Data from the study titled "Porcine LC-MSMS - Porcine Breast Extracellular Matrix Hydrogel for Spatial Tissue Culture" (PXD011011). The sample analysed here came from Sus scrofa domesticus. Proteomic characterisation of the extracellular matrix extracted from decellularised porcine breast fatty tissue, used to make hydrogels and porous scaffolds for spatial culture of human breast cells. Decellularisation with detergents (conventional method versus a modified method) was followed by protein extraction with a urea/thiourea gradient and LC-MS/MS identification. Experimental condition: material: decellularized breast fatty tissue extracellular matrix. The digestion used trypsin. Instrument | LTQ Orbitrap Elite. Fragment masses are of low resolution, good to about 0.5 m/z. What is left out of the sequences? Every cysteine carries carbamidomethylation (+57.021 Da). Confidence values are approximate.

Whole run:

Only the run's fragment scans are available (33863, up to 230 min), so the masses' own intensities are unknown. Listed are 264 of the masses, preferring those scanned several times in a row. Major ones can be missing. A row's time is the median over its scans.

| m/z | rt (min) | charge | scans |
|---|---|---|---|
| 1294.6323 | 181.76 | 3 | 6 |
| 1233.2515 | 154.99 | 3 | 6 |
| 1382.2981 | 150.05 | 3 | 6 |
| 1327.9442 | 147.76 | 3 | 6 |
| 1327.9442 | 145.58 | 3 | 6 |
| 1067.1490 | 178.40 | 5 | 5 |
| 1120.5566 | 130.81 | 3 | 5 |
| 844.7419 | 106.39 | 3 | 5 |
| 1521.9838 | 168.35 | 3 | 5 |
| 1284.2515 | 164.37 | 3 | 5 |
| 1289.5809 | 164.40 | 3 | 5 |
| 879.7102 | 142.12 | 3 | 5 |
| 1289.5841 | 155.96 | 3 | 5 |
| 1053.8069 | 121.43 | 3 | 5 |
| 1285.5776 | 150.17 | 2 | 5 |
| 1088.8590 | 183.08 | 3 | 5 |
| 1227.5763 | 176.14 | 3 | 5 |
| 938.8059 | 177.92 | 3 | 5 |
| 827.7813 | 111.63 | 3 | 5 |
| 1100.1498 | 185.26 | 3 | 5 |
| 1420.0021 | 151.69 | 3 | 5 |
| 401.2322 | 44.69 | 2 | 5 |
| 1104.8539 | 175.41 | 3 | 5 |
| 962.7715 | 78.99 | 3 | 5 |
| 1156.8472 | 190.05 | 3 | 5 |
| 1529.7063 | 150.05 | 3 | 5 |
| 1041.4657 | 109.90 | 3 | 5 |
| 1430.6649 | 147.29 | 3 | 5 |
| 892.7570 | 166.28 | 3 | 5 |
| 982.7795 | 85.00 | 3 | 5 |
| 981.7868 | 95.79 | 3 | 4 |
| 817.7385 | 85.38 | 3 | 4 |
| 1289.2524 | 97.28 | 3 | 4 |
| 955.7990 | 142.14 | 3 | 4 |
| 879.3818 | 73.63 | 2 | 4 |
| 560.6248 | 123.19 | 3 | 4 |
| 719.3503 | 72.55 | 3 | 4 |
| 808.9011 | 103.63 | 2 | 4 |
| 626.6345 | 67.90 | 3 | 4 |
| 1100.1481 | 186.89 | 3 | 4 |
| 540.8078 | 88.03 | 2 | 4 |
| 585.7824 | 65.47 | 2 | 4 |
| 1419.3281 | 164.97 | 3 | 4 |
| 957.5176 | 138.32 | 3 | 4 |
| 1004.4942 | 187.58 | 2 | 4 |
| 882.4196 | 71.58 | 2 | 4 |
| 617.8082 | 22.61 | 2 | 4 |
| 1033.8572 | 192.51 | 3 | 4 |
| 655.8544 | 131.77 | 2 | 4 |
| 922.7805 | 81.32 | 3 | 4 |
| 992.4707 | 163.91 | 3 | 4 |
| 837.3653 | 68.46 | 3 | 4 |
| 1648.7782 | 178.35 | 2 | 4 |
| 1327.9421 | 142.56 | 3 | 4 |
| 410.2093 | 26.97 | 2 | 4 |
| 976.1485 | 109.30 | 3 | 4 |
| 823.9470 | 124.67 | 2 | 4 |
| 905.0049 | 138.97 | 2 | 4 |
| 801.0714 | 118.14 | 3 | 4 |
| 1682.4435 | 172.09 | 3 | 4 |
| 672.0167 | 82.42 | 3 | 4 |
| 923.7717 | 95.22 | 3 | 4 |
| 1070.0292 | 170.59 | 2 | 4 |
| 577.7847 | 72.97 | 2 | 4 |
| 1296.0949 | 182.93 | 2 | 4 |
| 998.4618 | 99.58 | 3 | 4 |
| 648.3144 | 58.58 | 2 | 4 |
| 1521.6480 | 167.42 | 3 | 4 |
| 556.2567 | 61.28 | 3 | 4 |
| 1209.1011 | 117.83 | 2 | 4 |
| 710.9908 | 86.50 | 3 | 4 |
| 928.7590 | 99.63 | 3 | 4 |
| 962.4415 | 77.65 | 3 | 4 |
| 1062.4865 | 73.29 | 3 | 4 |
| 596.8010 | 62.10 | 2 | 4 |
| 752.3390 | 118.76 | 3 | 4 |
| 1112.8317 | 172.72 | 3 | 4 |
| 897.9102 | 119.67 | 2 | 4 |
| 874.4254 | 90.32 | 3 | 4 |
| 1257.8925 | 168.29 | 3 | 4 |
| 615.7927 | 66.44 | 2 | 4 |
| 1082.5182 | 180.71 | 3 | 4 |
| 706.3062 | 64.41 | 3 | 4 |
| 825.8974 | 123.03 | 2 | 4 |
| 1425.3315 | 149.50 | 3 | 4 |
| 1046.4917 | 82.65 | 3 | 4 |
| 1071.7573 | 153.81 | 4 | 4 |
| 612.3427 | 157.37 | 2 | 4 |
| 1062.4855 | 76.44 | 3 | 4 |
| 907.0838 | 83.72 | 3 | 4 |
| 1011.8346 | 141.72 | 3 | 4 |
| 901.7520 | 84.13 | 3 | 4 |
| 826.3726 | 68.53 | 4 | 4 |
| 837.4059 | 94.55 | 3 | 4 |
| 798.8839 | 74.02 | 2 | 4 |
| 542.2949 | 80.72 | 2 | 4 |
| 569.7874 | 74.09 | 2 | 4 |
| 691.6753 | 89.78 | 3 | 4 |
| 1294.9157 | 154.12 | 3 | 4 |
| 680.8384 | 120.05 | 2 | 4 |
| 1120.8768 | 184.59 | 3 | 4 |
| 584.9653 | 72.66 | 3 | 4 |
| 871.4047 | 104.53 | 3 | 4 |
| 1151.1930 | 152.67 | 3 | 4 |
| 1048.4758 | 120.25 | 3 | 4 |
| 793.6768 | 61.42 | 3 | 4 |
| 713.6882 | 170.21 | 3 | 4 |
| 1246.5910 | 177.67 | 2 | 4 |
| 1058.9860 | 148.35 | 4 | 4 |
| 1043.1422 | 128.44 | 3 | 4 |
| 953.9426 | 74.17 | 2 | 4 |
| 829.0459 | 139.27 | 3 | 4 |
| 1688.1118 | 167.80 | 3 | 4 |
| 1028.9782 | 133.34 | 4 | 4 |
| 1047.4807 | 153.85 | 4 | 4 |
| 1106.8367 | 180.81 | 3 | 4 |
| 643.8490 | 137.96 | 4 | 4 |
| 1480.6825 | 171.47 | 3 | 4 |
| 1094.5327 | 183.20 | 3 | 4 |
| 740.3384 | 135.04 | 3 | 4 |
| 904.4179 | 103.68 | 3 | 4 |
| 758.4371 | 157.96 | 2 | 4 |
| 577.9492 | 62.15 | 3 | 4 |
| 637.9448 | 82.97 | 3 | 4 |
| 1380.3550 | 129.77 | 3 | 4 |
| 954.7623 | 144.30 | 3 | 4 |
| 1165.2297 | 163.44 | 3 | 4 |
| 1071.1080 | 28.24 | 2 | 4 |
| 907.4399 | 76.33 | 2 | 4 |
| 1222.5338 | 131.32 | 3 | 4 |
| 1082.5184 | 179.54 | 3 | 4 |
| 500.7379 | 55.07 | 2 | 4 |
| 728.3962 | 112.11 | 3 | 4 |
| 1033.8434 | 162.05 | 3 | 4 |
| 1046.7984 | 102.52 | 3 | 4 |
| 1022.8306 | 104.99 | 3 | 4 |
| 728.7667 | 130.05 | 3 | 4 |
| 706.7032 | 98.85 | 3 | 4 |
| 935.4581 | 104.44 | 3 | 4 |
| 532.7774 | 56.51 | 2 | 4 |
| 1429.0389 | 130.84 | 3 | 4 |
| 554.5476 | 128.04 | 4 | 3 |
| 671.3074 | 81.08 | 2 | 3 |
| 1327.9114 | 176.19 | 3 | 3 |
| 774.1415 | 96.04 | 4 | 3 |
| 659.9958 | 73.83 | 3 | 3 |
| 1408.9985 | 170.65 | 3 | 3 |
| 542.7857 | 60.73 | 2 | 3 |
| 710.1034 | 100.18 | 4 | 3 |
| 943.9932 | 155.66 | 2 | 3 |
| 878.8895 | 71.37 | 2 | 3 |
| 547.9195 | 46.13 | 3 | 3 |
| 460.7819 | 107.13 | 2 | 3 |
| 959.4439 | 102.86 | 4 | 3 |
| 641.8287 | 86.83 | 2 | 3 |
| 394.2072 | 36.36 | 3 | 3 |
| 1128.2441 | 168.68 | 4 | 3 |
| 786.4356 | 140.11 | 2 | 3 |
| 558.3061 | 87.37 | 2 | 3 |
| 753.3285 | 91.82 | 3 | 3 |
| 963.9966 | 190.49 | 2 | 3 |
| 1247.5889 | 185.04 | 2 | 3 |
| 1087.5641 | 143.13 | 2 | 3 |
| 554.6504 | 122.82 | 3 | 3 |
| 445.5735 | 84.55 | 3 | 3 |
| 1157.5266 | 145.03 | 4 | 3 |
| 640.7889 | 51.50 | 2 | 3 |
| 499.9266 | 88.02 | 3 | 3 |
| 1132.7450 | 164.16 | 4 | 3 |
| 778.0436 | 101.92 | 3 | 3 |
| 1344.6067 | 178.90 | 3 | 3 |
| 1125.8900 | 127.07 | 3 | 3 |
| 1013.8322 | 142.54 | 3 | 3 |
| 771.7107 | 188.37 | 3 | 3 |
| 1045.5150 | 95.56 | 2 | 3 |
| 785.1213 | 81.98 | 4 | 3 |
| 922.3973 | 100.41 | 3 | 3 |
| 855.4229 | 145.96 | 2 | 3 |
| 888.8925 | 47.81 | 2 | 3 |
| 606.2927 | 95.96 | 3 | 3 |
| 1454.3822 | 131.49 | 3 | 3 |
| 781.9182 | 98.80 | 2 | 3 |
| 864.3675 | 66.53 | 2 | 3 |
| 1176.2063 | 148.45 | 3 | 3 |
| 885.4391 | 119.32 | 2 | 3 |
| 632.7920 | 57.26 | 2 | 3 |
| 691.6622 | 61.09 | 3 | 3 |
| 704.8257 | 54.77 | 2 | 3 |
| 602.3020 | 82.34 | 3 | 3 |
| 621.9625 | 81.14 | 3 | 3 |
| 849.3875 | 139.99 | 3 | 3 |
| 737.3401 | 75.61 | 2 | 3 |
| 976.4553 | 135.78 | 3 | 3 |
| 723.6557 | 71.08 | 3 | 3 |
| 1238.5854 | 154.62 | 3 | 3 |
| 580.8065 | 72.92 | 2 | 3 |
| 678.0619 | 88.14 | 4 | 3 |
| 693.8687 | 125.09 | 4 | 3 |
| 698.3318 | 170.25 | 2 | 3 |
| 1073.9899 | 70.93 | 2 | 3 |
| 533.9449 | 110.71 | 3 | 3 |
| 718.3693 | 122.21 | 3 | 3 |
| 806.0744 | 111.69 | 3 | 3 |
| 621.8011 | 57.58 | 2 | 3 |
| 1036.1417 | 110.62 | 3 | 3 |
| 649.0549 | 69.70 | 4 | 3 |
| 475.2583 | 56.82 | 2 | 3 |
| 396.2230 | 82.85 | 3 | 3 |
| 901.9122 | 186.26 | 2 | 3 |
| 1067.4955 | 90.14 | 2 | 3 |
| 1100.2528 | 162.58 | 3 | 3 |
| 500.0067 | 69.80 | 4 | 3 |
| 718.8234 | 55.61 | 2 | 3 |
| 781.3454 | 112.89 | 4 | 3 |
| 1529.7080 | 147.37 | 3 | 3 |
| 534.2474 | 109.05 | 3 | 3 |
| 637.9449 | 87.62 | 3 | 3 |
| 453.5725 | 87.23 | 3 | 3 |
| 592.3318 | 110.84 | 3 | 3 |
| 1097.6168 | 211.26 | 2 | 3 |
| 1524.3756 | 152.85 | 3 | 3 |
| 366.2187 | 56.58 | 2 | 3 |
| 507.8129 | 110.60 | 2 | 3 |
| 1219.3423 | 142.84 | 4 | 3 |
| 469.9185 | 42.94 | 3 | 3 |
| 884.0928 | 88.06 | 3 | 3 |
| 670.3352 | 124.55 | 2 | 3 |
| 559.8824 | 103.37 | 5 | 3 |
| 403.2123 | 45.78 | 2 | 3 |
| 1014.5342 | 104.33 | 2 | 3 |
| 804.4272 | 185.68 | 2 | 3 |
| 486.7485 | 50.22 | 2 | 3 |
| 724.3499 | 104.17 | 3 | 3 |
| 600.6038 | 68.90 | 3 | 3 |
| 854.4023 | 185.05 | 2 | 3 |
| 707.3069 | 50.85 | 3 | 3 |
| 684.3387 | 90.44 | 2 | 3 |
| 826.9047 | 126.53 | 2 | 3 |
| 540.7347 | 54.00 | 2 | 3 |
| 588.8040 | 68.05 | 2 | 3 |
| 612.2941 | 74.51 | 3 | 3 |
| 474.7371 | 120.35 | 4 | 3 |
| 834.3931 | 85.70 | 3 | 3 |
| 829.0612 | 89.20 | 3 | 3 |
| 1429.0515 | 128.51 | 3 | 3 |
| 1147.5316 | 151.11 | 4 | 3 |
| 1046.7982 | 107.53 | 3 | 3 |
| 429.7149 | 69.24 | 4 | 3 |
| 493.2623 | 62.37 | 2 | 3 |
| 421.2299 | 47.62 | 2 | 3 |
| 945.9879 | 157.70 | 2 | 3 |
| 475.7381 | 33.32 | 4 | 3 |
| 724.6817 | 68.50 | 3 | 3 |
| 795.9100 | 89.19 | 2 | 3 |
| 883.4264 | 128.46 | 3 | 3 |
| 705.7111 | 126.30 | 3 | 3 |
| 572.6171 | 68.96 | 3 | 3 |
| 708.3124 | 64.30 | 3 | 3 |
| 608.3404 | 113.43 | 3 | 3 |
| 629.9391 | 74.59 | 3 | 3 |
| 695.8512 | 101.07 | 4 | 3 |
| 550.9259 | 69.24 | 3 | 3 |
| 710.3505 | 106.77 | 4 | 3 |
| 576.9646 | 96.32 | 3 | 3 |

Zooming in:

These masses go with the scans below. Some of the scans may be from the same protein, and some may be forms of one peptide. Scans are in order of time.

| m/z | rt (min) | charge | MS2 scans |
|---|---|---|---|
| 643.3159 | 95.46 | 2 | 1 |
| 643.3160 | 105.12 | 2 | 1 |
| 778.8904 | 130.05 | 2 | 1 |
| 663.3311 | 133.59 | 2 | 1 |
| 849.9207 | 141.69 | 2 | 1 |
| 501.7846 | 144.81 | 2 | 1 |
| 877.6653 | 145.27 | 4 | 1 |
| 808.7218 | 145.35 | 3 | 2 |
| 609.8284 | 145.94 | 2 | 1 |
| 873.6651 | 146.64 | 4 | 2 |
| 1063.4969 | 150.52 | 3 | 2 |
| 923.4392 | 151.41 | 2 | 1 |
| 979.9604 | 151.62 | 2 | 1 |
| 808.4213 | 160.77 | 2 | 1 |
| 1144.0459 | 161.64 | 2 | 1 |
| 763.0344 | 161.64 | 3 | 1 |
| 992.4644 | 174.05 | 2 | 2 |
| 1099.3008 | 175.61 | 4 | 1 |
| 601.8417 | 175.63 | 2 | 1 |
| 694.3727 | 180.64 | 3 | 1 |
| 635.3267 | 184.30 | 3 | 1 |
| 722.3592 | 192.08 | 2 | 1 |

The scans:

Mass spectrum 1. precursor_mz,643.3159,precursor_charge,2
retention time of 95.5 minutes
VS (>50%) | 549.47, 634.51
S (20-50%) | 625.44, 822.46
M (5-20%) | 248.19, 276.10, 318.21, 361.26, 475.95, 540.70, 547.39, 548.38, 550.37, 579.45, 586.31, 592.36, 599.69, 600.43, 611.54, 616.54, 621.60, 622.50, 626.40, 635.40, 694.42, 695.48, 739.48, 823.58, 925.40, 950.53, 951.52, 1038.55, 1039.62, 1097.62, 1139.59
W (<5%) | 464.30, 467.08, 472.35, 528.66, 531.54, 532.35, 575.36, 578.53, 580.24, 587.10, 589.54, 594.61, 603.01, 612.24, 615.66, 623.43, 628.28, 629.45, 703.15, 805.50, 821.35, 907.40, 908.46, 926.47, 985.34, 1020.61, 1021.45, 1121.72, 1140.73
Possible peptides:
1. STFQQM[+15.9949]WITK: secure
Source protein: Actin, alpha skeletal muscle (ACTA1, P68137)
Fragment matches: y(2) +TK 248.19, y(3) +I 361.26, y(4) +W 547.39, y(5) +M[+15.9949] 694.42, y(6) +Q 822.46, y(7) +Q 950.53, y(8) +F 1097.62, y(8)(2+) 549.47, b(4) 464.30, b(5) +Q 592.36, b(6) +M[+15.9949] 739.48, b(7) +W 925.40, b(8) +I 1038.55, b(9) +T 1139.59, y(6)-NH3 805.50, b(3)-H2O 318.21, b(5)-NH3 575.36, b(7)-H2O 907.40, b(7)-NH3 908.46, b(8)-H2O 1020.61, b(8)-NH3 1021.45, p-H2O(2+) 634.51, y(4) iso1 548.38, y(5) iso1 695.48, y(6) iso1 823.58, b(7) iso1 926.47, y(7) iso1 951.52, b(8) iso1 1039.62, b(9) iso1 1140.73

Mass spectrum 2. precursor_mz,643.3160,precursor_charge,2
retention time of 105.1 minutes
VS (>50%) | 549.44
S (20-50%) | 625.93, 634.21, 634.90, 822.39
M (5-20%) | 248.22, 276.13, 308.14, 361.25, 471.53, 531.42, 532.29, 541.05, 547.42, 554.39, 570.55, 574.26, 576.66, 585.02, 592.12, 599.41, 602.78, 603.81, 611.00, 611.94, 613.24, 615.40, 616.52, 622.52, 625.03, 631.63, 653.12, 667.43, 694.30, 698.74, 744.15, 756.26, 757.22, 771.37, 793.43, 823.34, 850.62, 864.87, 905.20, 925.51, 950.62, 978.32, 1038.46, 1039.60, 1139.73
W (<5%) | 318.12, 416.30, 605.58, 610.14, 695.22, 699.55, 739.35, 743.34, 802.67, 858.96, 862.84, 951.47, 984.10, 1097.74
The same precursor as scan 1, but 10 min later. The peaks in common include that scan's b(9), y(2), y(3), y(4), y(5), y(6), y(7) and y(8)(2+).
Possible peptides:
1. STFQQM[+15.9949]WITK: secure
Source protein: Actin, alpha skeletal muscle (ACTA1, P68137)
Fragment matches: y(2) +TK 248.22, y(3) +I 361.25, y(4) +W 547.42, y(5) +M[+15.9949] 694.30, y(6) +Q 822.39, y(7) +Q 950.62, y(8)(2+) +F 549.44, b(6) 739.35, b(7) +W 925.51, b(8) +I 1038.46, b(9) +T 1139.73, b(3)-H2O 318.12, b(5)-H2O 574.26, a(3) 308.14, p-H2O(2+) 634.21, y(5) iso1 695.22, y(6) iso1 823.34, y(7) iso1 951.47, b(8) iso1 1039.60

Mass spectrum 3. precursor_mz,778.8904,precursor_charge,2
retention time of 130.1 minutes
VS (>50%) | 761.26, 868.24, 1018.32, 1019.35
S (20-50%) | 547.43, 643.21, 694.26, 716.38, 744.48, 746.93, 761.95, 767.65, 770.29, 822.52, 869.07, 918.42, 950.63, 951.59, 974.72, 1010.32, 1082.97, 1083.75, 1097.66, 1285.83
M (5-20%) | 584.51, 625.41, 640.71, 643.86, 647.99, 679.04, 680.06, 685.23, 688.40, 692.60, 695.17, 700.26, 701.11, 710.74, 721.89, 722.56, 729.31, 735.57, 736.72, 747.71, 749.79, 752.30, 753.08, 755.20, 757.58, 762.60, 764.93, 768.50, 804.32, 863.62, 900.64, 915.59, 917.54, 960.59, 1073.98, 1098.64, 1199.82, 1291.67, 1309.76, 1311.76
Against scan 2, this peptide measures about 271.15 Da heavier. The peaks in common include scan 2's y(4), y(6) and y(7). Shifted by that mass: scan 2's b(8) to 1309.76 (b(11) here).
Possible peptides:
1. ASLSTFQQM[+15.9949]WITK: secure
Source protein: Actin, alpha skeletal muscle (ACTA1, P68137)
Fragment matches: y(4) 547.43, y(6) +QM[+15.9949] 822.52, y(7) +Q 950.63, y(8) +F 1097.66, y(10) +ST 1285.83, b(8) 863.62, b(11) +M[+15.9949]WI 1309.76, b(11)-H2O 1291.67, p-H2O(2+) 770.29, y(7) iso1 951.59, y(8) iso1 1098.64

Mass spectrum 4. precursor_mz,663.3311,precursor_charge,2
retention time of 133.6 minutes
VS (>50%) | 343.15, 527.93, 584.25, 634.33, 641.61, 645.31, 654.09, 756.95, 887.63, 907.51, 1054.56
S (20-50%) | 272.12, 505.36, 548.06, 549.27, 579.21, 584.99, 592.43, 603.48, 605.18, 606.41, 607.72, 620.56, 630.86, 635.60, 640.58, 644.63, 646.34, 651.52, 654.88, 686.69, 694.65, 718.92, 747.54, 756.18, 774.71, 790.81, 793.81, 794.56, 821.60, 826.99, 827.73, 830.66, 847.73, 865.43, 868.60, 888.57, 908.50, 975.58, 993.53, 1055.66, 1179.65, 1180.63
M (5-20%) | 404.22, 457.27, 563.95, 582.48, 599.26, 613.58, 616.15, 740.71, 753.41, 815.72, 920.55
Possible peptides:
1. SALFCLETAWK: secure
Source protein: Alpha-2-macroglobulin (A2M, A0A8D1N1B1)
Fragment matches: y(3) +AWK 404.22, y(4) +T 505.36, y(5) +E 634.33, y(6) +L 747.54, y(7) +C 907.51, y(8) +F 1054.56, y(8)(2+) 527.93, b(3) +SAL 272.12, b(5) +FC 579.21, b(7) +LE 821.60, b(9) +TA 993.53, b(10) +W 1179.65, b(9)-H2O 975.58, p-H2O(2+) 654.09, y(7) iso1 908.50, y(8) iso1 1055.66, b(10) iso1 1180.63

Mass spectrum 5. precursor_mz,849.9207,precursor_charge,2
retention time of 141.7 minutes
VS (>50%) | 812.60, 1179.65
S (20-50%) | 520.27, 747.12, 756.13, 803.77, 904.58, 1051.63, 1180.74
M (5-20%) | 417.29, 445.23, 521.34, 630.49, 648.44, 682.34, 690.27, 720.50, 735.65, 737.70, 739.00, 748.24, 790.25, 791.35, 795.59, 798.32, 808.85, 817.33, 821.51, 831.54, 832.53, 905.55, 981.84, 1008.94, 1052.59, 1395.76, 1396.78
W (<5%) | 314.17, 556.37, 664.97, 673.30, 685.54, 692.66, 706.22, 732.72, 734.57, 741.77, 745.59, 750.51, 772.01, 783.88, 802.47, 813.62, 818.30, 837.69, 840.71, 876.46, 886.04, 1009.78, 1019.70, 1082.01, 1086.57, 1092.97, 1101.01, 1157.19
Possible peptides:
1. FRCPETLFQPSFIG: secure
Source protein: Actin, alpha skeletal muscle (ACTA1, P68137)
Fragment matches: y(5) 520.27, y(6) +Q 648.44, y(7) +F 795.59, y(12) 1395.76, b(5) 690.27, b(6) +T 791.35, b(7) +L 904.58, b(8) +F 1051.63, b(9) +Q 1179.65, b(12)(2+) +PSF 756.13, b(13)(2+) +I 812.60, y(6)-H2O 630.49, b(5)-NH3 673.30, b(12)-H2O(2+) 747.12, y(5) iso1 521.34, b(7) iso1 905.55, b(8) iso1 1052.59, b(9) iso1 1180.74, y(12) iso1 1396.78

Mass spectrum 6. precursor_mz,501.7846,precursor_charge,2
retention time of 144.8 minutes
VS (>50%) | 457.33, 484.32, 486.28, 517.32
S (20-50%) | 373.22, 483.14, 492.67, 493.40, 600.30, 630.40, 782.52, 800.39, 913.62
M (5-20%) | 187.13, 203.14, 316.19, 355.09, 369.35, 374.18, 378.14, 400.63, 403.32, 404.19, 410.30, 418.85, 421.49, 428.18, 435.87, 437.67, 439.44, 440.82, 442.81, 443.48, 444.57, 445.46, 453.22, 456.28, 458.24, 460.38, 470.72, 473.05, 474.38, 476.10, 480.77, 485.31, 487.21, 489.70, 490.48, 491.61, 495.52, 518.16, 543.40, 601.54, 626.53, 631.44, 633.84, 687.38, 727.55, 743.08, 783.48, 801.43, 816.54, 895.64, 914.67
Possible peptides:
1. SVWIGGSILA: secure
Source protein: Actin, alpha skeletal muscle (ACTA1, P68137) (or a close relative)
Fragment matches: y(2) +LA 203.14, y(3) +I 316.19, y(4) +S 403.32, y(5) +G 460.38, y(6) +G 517.32, y(7) +I 630.40, y(8) +W 816.54, b(2) +SV 187.13, b(3) +W 373.22, b(4) +I 486.28, b(5) +G 543.40, b(6) +G 600.30, b(7) +S 687.38, b(8) +I 800.39, b(9) +L 913.62, b(3)-H2O 355.09, b(8)-H2O 782.52, p-H2O(2+) 492.67, b(3) iso1 374.18, b(4) iso1 487.21, y(6) iso1 518.16, y(7) iso1 631.44, b(8)-H2O iso1 783.48, b(8) iso1 801.43, b(9) iso1 914.67

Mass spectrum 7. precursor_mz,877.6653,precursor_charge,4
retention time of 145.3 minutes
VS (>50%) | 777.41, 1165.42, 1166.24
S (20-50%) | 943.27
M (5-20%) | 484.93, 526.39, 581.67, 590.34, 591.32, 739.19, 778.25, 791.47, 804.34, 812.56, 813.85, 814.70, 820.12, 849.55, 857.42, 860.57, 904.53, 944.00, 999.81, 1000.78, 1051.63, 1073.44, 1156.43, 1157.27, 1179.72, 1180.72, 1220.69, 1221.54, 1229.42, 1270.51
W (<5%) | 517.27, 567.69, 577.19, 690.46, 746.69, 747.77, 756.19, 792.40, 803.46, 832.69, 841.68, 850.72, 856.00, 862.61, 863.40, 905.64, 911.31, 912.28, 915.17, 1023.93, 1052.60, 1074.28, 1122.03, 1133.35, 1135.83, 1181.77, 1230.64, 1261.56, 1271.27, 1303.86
Possible peptides:
1. FRCPETLFQPSFIGM[+15.9949]ESAGIHETTYNSIMK: outside chance
2. FRCPETLFQPSFIGMESAGIHETTYNSIM[+15.9949]K: outside chance
The fragments leave the site open.
Source protein: Actin, alpha skeletal muscle (ACTA1, P68137), if the peptide is right
Fragment matches (first sequence): y(17)(2+) 943.27, y(18)(2+) +I 999.81, y(19)(2+) +F 1073.44, y(21)(2+) +PS 1165.42, y(21)(3+) 777.41, y(22)(2+) +Q 1229.42, b(5) 690.46, b(6) +T 791.47, b(7) +L 904.53, b(8) +F 1051.63, b(9) +Q 1179.72, b(9)(2+) 590.34, b(13)(2+) 812.56, y(21)-H2O(2+) or y(21)-NH3(2+) 1156.43, b(6) iso1 792.40, b(7) iso1 905.64, b(8) iso1 1052.60, b(9) iso1 1180.72

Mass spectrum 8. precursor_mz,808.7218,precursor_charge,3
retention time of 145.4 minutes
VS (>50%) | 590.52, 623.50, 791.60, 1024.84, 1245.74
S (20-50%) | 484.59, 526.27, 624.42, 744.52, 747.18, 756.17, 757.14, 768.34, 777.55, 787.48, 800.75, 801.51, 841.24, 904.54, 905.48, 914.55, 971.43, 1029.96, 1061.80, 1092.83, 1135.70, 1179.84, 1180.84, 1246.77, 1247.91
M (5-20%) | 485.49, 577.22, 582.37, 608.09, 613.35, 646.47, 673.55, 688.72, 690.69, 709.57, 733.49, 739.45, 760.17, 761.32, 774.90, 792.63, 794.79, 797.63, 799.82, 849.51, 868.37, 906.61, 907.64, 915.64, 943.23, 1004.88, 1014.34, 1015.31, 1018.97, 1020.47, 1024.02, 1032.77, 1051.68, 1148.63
Against scan 5, the neutral mass is about 725.32 Da heavier. Recurring here: that scan's b(6), b(7), b(8), b(9) and b(12)(2+). Shifted by that mass: that scan's y(5) to 1245.74 (y(12) here).
Possible peptides:
1. FRCPETLFQPSFIGMESAGIH: secure
Source protein: Actin, alpha skeletal muscle (ACTA1, P68137)
Fragment matches: y(5) 484.59, y(6) +E 613.35, y(7) +M 744.52, y(8) +G 801.51, y(9) +I 914.55, y(11) +SF 1148.63, y(12) +P 1245.74, y(12)(2+) 623.50, y(16)(2+) 868.37, b(6) 791.60, b(7) +L 904.54, b(8) +F 1051.68, b(9) +Q 1179.84, b(9)(2+) 590.52, b(12)(2+) +PSF 756.17, b(14)(2+) +IG 841.24, b(16)(2+) +ME 971.43, b(12)-H2O(2+) 747.18, b(6) iso1 792.63, y(9) iso1 915.64, b(9) iso1 1180.84, y(12) iso1 1246.77

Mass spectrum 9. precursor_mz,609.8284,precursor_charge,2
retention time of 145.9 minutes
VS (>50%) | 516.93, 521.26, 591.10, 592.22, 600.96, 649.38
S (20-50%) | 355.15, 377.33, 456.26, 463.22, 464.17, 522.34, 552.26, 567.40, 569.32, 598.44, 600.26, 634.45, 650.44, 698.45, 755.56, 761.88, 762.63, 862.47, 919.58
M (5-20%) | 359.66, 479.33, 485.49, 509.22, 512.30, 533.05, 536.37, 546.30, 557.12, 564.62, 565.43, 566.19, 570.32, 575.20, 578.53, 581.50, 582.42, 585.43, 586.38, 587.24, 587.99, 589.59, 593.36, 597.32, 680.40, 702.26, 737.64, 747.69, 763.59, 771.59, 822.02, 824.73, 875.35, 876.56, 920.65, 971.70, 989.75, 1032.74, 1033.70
Possible peptides:
1. SVLGDLLGSAMR: secure
Source protein: Alpha-2-macroglobulin (A2M, A0A8D1N1B1)
Fragment matches: y(3) +AMR 377.33, y(4) +S 464.17, y(5) +G 521.26, y(6) +L 634.45, y(7) +L 747.69, y(8) +D 862.47, y(9) +G 919.58, y(10) +L 1032.74, y(10)(2+) 516.93, b(6) 585.43, b(7) +L 698.45, b(8) +G 755.56, b(6)-H2O 567.40, b(7)-H2O 680.40, p-H2O(2+) 600.96, y(5) iso1 522.34, y(9) iso1 920.65

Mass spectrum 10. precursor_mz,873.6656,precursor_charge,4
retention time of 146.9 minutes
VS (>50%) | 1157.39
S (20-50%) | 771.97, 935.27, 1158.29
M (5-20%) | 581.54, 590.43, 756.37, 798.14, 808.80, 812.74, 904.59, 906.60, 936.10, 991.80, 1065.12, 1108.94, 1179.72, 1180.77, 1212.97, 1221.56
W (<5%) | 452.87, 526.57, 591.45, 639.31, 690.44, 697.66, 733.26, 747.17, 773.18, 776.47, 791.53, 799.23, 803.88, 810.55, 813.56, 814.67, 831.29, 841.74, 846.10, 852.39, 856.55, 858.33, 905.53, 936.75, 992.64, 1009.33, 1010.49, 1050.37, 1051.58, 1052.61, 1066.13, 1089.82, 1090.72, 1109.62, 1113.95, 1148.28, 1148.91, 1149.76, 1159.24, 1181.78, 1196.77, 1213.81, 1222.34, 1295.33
Against scan 8, the neutral mass is about 1067.49 Da heavier. Shared peaks include scan 8's b(8), b(9) and b(9)(2+). Shifted by that mass, divided by the ion's charge: that scan's y(12)(2+) to 1157.39 (y(21)(2+) here).
Possible peptides:
1. FRCPETLFQPSFIGMESAGIHETTYNSIMK: secure
Source protein: Actin, alpha skeletal muscle (ACTA1, P68137)
Fragment matches: y(7) 856.55, y(17)(2+) 935.27, y(19)(2+) +FI 1065.12, y(21)(2+) +PS 1157.39, y(21)(3+) 771.97, y(22)(2+) +Q 1221.56, b(5) 690.44, b(8) +TLF 1051.58, b(9) +Q 1179.72, b(9)(2+) 590.43, b(9) iso1 1180.77

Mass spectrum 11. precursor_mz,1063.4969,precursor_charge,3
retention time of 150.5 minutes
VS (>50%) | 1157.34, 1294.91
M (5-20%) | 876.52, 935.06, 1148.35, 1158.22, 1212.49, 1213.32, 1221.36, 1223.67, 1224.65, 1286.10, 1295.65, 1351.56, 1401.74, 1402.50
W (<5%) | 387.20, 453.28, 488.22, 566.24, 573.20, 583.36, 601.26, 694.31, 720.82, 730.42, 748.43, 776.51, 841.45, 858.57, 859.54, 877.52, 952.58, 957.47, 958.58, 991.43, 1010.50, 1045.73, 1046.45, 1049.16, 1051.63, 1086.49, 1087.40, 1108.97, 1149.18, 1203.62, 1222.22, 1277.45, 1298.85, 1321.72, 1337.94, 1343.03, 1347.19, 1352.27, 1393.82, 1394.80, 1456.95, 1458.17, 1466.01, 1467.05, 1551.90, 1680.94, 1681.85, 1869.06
Compared with scan 10, this peptide measures about 303.16 Da lighter. Recurring here: that scan's y(21)(2+) and y(22)(2+). Moved by the same mass: scan 10's b(5) to 387.20 (b(3) here), b(8) to 748.43 (b(6) here), b(9) to 876.52 (b(7) here).
Possible peptides:
1. CPETLFQPSFIGMESAGIHETTYNSIMK: secure
Source protein: Actin, alpha skeletal muscle (ACTA1, P68137)
Fragment matches: y(8) 957.47, y(9) +E 1086.49, y(10) +H 1223.67, y(12) +GI 1393.82, y(14) +SA 1551.90, y(14)(2+) 776.51, y(15) +E 1680.94, y(17) +GM 1869.06, y(21)(2+) 1157.34, y(22)(2+) +Q 1221.36, y(23)(2+) +F 1294.91, y(24)(2+) +L 1351.56, y(25)(2+) +T 1401.74, b(3) +CPE 387.20, b(4) +T 488.22, b(5) +L 601.26, b(6) +F 748.43, b(7) +Q 876.52, y(21)-H2O(2+) 1148.35, b(5)-H2O 583.36, b(6)-H2O 730.42, b(7)-H2O 858.57, y(22)-H2O(2+) or y(22)-NH3(2+) 1212.49, b(7) iso1 877.52, y(8) iso1 958.58, y(9) iso1 1087.40, y(10) iso1 1224.65, y(12) iso1 1394.80, y(15) iso1 1681.85

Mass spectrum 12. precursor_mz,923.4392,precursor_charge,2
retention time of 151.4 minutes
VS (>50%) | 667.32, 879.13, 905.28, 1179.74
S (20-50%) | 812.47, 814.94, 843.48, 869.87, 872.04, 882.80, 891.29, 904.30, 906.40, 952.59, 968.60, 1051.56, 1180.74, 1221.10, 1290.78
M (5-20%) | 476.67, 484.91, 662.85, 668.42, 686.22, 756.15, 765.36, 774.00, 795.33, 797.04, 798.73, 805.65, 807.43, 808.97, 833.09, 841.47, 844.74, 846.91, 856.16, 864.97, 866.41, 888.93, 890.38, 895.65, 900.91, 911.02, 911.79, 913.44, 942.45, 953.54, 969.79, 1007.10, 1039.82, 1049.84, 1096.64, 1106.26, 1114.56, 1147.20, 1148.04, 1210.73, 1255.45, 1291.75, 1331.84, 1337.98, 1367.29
Possible peptides: no peptide assigned

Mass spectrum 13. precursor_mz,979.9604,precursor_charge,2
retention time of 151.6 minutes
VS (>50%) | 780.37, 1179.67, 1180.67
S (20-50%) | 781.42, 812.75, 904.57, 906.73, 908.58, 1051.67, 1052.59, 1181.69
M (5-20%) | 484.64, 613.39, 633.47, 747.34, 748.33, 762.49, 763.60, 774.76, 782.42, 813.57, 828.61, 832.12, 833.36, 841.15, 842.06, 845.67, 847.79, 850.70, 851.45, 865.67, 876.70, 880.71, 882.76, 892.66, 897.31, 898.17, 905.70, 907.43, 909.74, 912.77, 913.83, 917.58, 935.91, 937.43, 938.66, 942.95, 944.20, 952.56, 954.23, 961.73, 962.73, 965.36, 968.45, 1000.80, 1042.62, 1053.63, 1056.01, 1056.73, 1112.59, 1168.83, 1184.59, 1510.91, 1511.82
Compared with scan 5, this peptide measures about 260.08 Da heavier. The peaks in common include scan 5's b(7), b(8), b(9) and b(13)(2+). Moved by the same mass: that scan's y(5) to 780.37 (y(7) here), y(6) to 908.58 (y(8) here).
Possible peptides:
1. FRCPETLFQPSFIGME: secure
Source protein: Actin, alpha skeletal muscle (ACTA1, P68137)
Fragment matches: y(7) 780.37, y(8) +Q 908.58, y(10) +LF 1168.83, b(7) 904.57, b(8) +F 1051.67, b(9) +Q 1179.67, b(12) +PSF 1510.91, b(13)(2+) +I 812.75, b(14)(2+) +G 841.15, y(7)-H2O 762.49, a(7) 876.70, y(15)(2+) or b(15)(2+) 906.73, y(7) iso1 781.42, b(7) iso1 905.70, y(8) iso1 909.74, b(8) iso1 1052.59, b(9) iso1 1180.67, b(12) iso1 1511.82

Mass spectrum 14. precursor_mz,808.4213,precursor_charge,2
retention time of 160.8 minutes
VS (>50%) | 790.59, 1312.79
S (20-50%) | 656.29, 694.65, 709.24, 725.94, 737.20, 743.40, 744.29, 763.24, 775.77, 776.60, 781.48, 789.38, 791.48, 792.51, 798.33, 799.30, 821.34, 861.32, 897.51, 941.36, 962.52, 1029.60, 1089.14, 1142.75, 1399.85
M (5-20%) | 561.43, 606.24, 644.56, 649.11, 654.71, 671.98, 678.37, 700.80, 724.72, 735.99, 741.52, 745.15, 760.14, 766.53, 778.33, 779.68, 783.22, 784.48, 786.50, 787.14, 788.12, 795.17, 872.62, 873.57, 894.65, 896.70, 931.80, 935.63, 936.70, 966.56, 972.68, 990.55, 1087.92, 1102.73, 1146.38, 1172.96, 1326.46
Possible peptides: unknown

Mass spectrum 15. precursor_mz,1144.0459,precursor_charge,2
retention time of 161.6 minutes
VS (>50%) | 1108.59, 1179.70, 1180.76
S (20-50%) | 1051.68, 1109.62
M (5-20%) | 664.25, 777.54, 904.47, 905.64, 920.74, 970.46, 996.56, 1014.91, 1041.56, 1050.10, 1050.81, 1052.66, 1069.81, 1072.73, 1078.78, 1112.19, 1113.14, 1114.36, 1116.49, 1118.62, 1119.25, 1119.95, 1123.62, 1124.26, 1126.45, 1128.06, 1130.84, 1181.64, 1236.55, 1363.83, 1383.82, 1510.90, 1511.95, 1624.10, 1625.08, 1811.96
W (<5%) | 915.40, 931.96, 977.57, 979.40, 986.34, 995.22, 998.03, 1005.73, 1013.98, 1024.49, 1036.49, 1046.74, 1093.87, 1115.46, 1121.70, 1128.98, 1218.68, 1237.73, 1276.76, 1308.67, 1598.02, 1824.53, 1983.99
Against scan 8, this peptide measures about 137.07 Da lighter. The peaks in common include scan 8's b(7), b(8) and b(9). Moved by the same mass: scan 8's y(8) to 664.25 (y(7) here), y(9) to 777.54 (y(8) here), y(12) to 1108.59 (y(11) here).
Possible peptides:
1. FRCPETLFQPSFIGMESAGI: secure
Source protein: Actin, alpha skeletal muscle (ACTA1, P68137)
Fragment matches: y(7) 664.25, y(8) +I 777.54, y(11) +PSF 1108.59, y(12) +Q 1236.55, y(13) +F 1383.82, y(15) +TL 1598.02, y(18) +CPE 1983.99, b(7) 904.47, b(8) +F 1051.68, b(9) +Q 1179.70, b(10) +P 1276.76, b(11) +S 1363.83, b(12) +F 1510.90, b(13) +I 1624.10, b(15) +GM 1811.96, b(18)(2+) +ESA 1050.10, b(19)(2+) +G 1078.78, y(12)-H2O 1218.68, b(7) iso1 905.64, b(8) iso1 1052.66, y(11) iso1 1109.62, b(9) iso1 1180.76, y(12) iso1 1237.73, b(12) iso1 1511.95, b(13) iso1 1625.08

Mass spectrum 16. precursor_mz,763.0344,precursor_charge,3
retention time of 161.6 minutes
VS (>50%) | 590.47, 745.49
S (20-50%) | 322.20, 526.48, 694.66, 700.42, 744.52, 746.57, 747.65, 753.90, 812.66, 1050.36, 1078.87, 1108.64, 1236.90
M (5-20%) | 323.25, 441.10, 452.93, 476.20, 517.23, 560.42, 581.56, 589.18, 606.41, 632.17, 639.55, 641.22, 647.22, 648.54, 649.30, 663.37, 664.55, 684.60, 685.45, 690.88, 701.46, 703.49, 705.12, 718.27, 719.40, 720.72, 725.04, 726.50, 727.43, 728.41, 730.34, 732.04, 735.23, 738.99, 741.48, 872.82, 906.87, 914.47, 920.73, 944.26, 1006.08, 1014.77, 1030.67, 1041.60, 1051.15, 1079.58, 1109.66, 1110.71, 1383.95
The same neutral mass as scan 15, at another charge and at about the same time. The peaks in common include scan 15's b(18)(2+), b(19)(2+), y(7) and y(11).
Possible peptides:
1. FRCPETLFQPSFIGMESAGI: probable
Source protein: Actin, alpha skeletal muscle (ACTA1, P68137)
Fragment matches: y(5) 476.20, y(7) +GM 664.55, y(11) 1108.64, b(7)(2+) 452.93, b(8)(2+) +F 526.48, b(9)(2+) +Q 590.47, b(13)(2+) 812.66, b(15)(2+) +GM 906.87, b(17)(2+) +ES 1014.77, b(18)(2+) +A 1050.36, b(19)(2+) +G 1078.87, y(11) iso1 1109.66

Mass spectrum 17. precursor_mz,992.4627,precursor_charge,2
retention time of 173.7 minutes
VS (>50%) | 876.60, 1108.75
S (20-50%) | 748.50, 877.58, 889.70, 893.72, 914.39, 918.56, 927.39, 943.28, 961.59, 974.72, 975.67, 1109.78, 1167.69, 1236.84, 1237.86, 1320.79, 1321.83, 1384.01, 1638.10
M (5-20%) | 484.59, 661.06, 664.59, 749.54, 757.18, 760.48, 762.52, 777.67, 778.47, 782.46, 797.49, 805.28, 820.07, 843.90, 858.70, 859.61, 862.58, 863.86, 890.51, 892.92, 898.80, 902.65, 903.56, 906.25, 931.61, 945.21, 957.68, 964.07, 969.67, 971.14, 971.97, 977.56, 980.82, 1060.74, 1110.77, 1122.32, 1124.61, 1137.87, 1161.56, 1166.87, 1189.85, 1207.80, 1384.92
Compared with scan 15, this peptide measures about 303.17 Da lighter. The peaks in common include scan 15's y(7), y(8), y(11) and y(12). Shifted by that mass: that scan's b(8) to 748.50 (b(6) here), b(9) to 876.60 (b(7) here), b(11) to 1060.74 (b(9) here), b(12) to 1207.80 (b(10) here), b(13) to 1320.79 (b(11) here).
Possible peptides:
1. CPETLFQPSFIGMESAGI: probable
Source protein: Actin, alpha skeletal muscle (ACTA1, P68137)
Fragment matches: y(7) 664.59, y(8) +I 777.67, y(11) +PSF 1108.75, y(12) +Q 1236.84, b(6) 748.50, b(7) +Q 876.60, b(9) +PS 1060.74, b(10) +F 1207.80, b(11) +I 1320.79, b(7) iso1 877.58, y(11) iso1 1109.78, y(12) iso1 1237.86, b(11) iso1 1321.83

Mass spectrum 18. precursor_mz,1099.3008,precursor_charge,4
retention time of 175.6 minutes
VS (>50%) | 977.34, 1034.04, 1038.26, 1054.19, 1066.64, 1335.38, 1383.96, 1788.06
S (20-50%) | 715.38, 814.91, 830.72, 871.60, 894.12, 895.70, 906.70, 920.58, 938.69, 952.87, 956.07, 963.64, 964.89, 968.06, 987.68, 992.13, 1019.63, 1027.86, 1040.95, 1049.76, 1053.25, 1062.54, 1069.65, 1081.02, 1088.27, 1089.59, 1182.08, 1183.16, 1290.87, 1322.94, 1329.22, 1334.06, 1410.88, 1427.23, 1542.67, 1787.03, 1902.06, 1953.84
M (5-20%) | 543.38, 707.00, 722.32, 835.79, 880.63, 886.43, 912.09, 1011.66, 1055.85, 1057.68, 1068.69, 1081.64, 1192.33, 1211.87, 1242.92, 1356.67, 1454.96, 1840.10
Possible peptides: no peptide assigned

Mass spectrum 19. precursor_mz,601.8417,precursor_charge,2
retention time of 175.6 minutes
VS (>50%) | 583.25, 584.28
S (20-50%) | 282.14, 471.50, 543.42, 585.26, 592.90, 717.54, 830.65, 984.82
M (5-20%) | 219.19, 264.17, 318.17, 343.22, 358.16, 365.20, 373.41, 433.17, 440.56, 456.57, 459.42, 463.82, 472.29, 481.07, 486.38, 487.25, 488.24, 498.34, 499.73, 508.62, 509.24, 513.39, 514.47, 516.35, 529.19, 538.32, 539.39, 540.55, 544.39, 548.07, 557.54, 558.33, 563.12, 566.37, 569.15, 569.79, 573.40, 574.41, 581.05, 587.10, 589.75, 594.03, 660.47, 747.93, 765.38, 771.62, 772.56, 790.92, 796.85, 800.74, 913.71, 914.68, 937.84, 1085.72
Compared with scan 6, this peptide measures about 200.11 Da heavier. Shared peaks include that scan's b(3), b(4), b(5) and b(9). Moved by the same mass: scan 6's y(3) to 516.35 (y(5) here), y(5) to 660.47 (y(7) here), y(6) to 717.54 (y(8) here), y(7) to 830.65 (y(9) here).
Possible peptides:
1. SVWIGGSILASL: secure
Source protein: Actin, alpha skeletal muscle (ACTA1, P68137) (or a close relative)
Fragment matches: y(2) +SL 219.19, y(5) +ILA 516.35, y(7) +GS 660.47, y(8) +G 717.54, y(9) +I 830.65, b(3) +SVW 373.41, b(4) +I 486.38, b(5) +G 543.42, b(9) 913.71, b(10) +A 984.82, p-H2O(2+) 592.90, b(5) iso1 544.39, b(9) iso1 914.68

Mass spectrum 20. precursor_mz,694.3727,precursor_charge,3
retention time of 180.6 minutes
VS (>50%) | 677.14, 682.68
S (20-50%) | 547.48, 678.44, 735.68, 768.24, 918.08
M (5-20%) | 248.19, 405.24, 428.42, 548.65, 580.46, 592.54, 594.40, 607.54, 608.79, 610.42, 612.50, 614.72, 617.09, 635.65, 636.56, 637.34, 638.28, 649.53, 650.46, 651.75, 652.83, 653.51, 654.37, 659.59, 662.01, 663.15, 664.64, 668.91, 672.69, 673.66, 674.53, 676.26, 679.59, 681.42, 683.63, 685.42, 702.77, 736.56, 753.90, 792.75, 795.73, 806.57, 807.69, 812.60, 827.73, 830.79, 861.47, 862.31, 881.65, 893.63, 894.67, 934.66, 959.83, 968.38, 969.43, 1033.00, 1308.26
Possible peptides:
1. IGGSILASLSTFQQMWITK: probable
Source protein: Actin, alpha skeletal muscle (ACTA1, P68137)
Fragment matches: y(2) +TK 248.19, y(4) +WI 547.48, y(5) +M 678.44, y(6) +Q 806.57, y(7) +Q 934.66, y(10)(2+) +STF 635.65, y(12)(2+) +SL 735.68, y(14)(2+) +LA 827.73, b(5) 428.42, b(7) +LA 612.50, b(9) +SL 812.60, b(14)(2+) 702.77, b(15)(2+) +M 768.24, b(18)(2+) +WIT 968.38, b(7)-H2O 594.40, b(8)-H2O 681.42, y(4) iso1 548.65, y(5) iso1 679.59

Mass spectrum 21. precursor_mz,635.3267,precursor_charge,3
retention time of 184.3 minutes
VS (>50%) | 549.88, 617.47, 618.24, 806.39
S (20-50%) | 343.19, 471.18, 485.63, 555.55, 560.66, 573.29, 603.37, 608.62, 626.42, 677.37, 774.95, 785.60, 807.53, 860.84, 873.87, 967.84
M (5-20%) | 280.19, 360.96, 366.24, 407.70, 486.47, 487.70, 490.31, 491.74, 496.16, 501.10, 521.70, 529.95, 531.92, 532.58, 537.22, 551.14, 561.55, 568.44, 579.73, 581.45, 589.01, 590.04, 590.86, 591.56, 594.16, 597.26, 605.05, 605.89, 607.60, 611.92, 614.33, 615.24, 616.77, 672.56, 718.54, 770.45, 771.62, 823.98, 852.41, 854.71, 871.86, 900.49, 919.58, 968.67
Possible peptides:
1. AIVDCIISIIEENAESK: probable
Source protein: Coatomer subunit gamma (A0A8D0RMQ5)
Fragment matches: y(6) 677.37, y(7) +E 806.39, y(8) +I 919.58, y(10)(2+) +SI 560.66, y(11)(2+) +I 616.77, y(15)(2+) 860.84, b(7) 785.60, b(10)(2+) +SII 549.88, b(11)(2+) +E 614.33

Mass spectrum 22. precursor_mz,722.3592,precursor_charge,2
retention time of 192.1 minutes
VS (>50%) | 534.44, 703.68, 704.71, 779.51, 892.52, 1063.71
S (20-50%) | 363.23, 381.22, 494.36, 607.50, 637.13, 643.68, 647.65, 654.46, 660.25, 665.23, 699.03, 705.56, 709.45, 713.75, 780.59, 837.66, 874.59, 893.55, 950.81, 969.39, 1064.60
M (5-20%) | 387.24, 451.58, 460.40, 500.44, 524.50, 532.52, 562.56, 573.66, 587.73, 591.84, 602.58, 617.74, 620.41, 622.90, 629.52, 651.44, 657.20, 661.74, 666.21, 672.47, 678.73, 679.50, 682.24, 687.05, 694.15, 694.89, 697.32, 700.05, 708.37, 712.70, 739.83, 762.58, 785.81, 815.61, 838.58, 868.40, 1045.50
Possible peptides: unknown

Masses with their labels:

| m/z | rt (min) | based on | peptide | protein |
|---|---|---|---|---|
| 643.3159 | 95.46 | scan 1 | STFQQM[+15.9949]WITK | ACTA1 |
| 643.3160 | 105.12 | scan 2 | STFQQM[+15.9949]WITK | ACTA1 |
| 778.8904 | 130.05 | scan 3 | ASLSTFQQM[+15.9949]WITK | ACTA1 |
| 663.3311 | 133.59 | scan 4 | SALFCLETAWK | A2M |
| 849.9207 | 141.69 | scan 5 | FRCPETLFQPSFIG | ACTA1 |
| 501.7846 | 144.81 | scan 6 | SVWIGGSILA | ACTA1 (or a close relative) |
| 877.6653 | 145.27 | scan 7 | FRCPETLFQPSFIGM[+15.9949]ESAGIHETTYNSIMK (only a guess) | ACTA1, if the peptide is right |
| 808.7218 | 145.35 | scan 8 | FRCPETLFQPSFIGMESAGIH | ACTA1 |
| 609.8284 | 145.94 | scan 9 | SVLGDLLGSAMR | A2M |
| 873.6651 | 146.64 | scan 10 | FRCPETLFQPSFIGMESAGIHETTYNSIMK | ACTA1 |
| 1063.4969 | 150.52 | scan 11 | CPETLFQPSFIGMESAGIHETTYNSIMK | ACTA1 |
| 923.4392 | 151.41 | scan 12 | unknown | - |
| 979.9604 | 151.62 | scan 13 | FRCPETLFQPSFIGME | ACTA1 |
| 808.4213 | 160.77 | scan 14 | unknown | - |
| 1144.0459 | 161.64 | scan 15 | FRCPETLFQPSFIGMESAGI | ACTA1 |
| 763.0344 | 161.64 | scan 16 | FRCPETLFQPSFIGMESAGI | ACTA1 |
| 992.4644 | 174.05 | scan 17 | CPETLFQPSFIGMESAGI | ACTA1 |
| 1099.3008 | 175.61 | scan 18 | unknown | - |
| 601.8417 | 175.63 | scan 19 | SVWIGGSILASL | ACTA1 (or a close relative) |
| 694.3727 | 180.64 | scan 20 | IGGSILASLSTFQQMWITK | ACTA1 |
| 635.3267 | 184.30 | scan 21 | AIVDCIISIIEENAESK | Coatomer subunit gamma (A0A8D0RMQ5) |
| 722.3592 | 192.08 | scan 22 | unknown | - |

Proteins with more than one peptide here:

- Scans 1, 2, 3, 5, 6, 8, 10, 11, 13, 15, 16, 17, 19 and 20: 12 peptides of Actin, alpha skeletal muscle (ACTA1, P68137). These scans cover residues 257-286 and 340-361 of its 377 residues. 2 of the peptides could also come from a close relative. Scan 7 may belong here too.
- Scans 4 and 9: 2 peptides of Alpha-2-macroglobulin (A2M, A0A8D1N1B1). These scans cover residues 1002-1013 and 1176-1186 of its 1526 residues.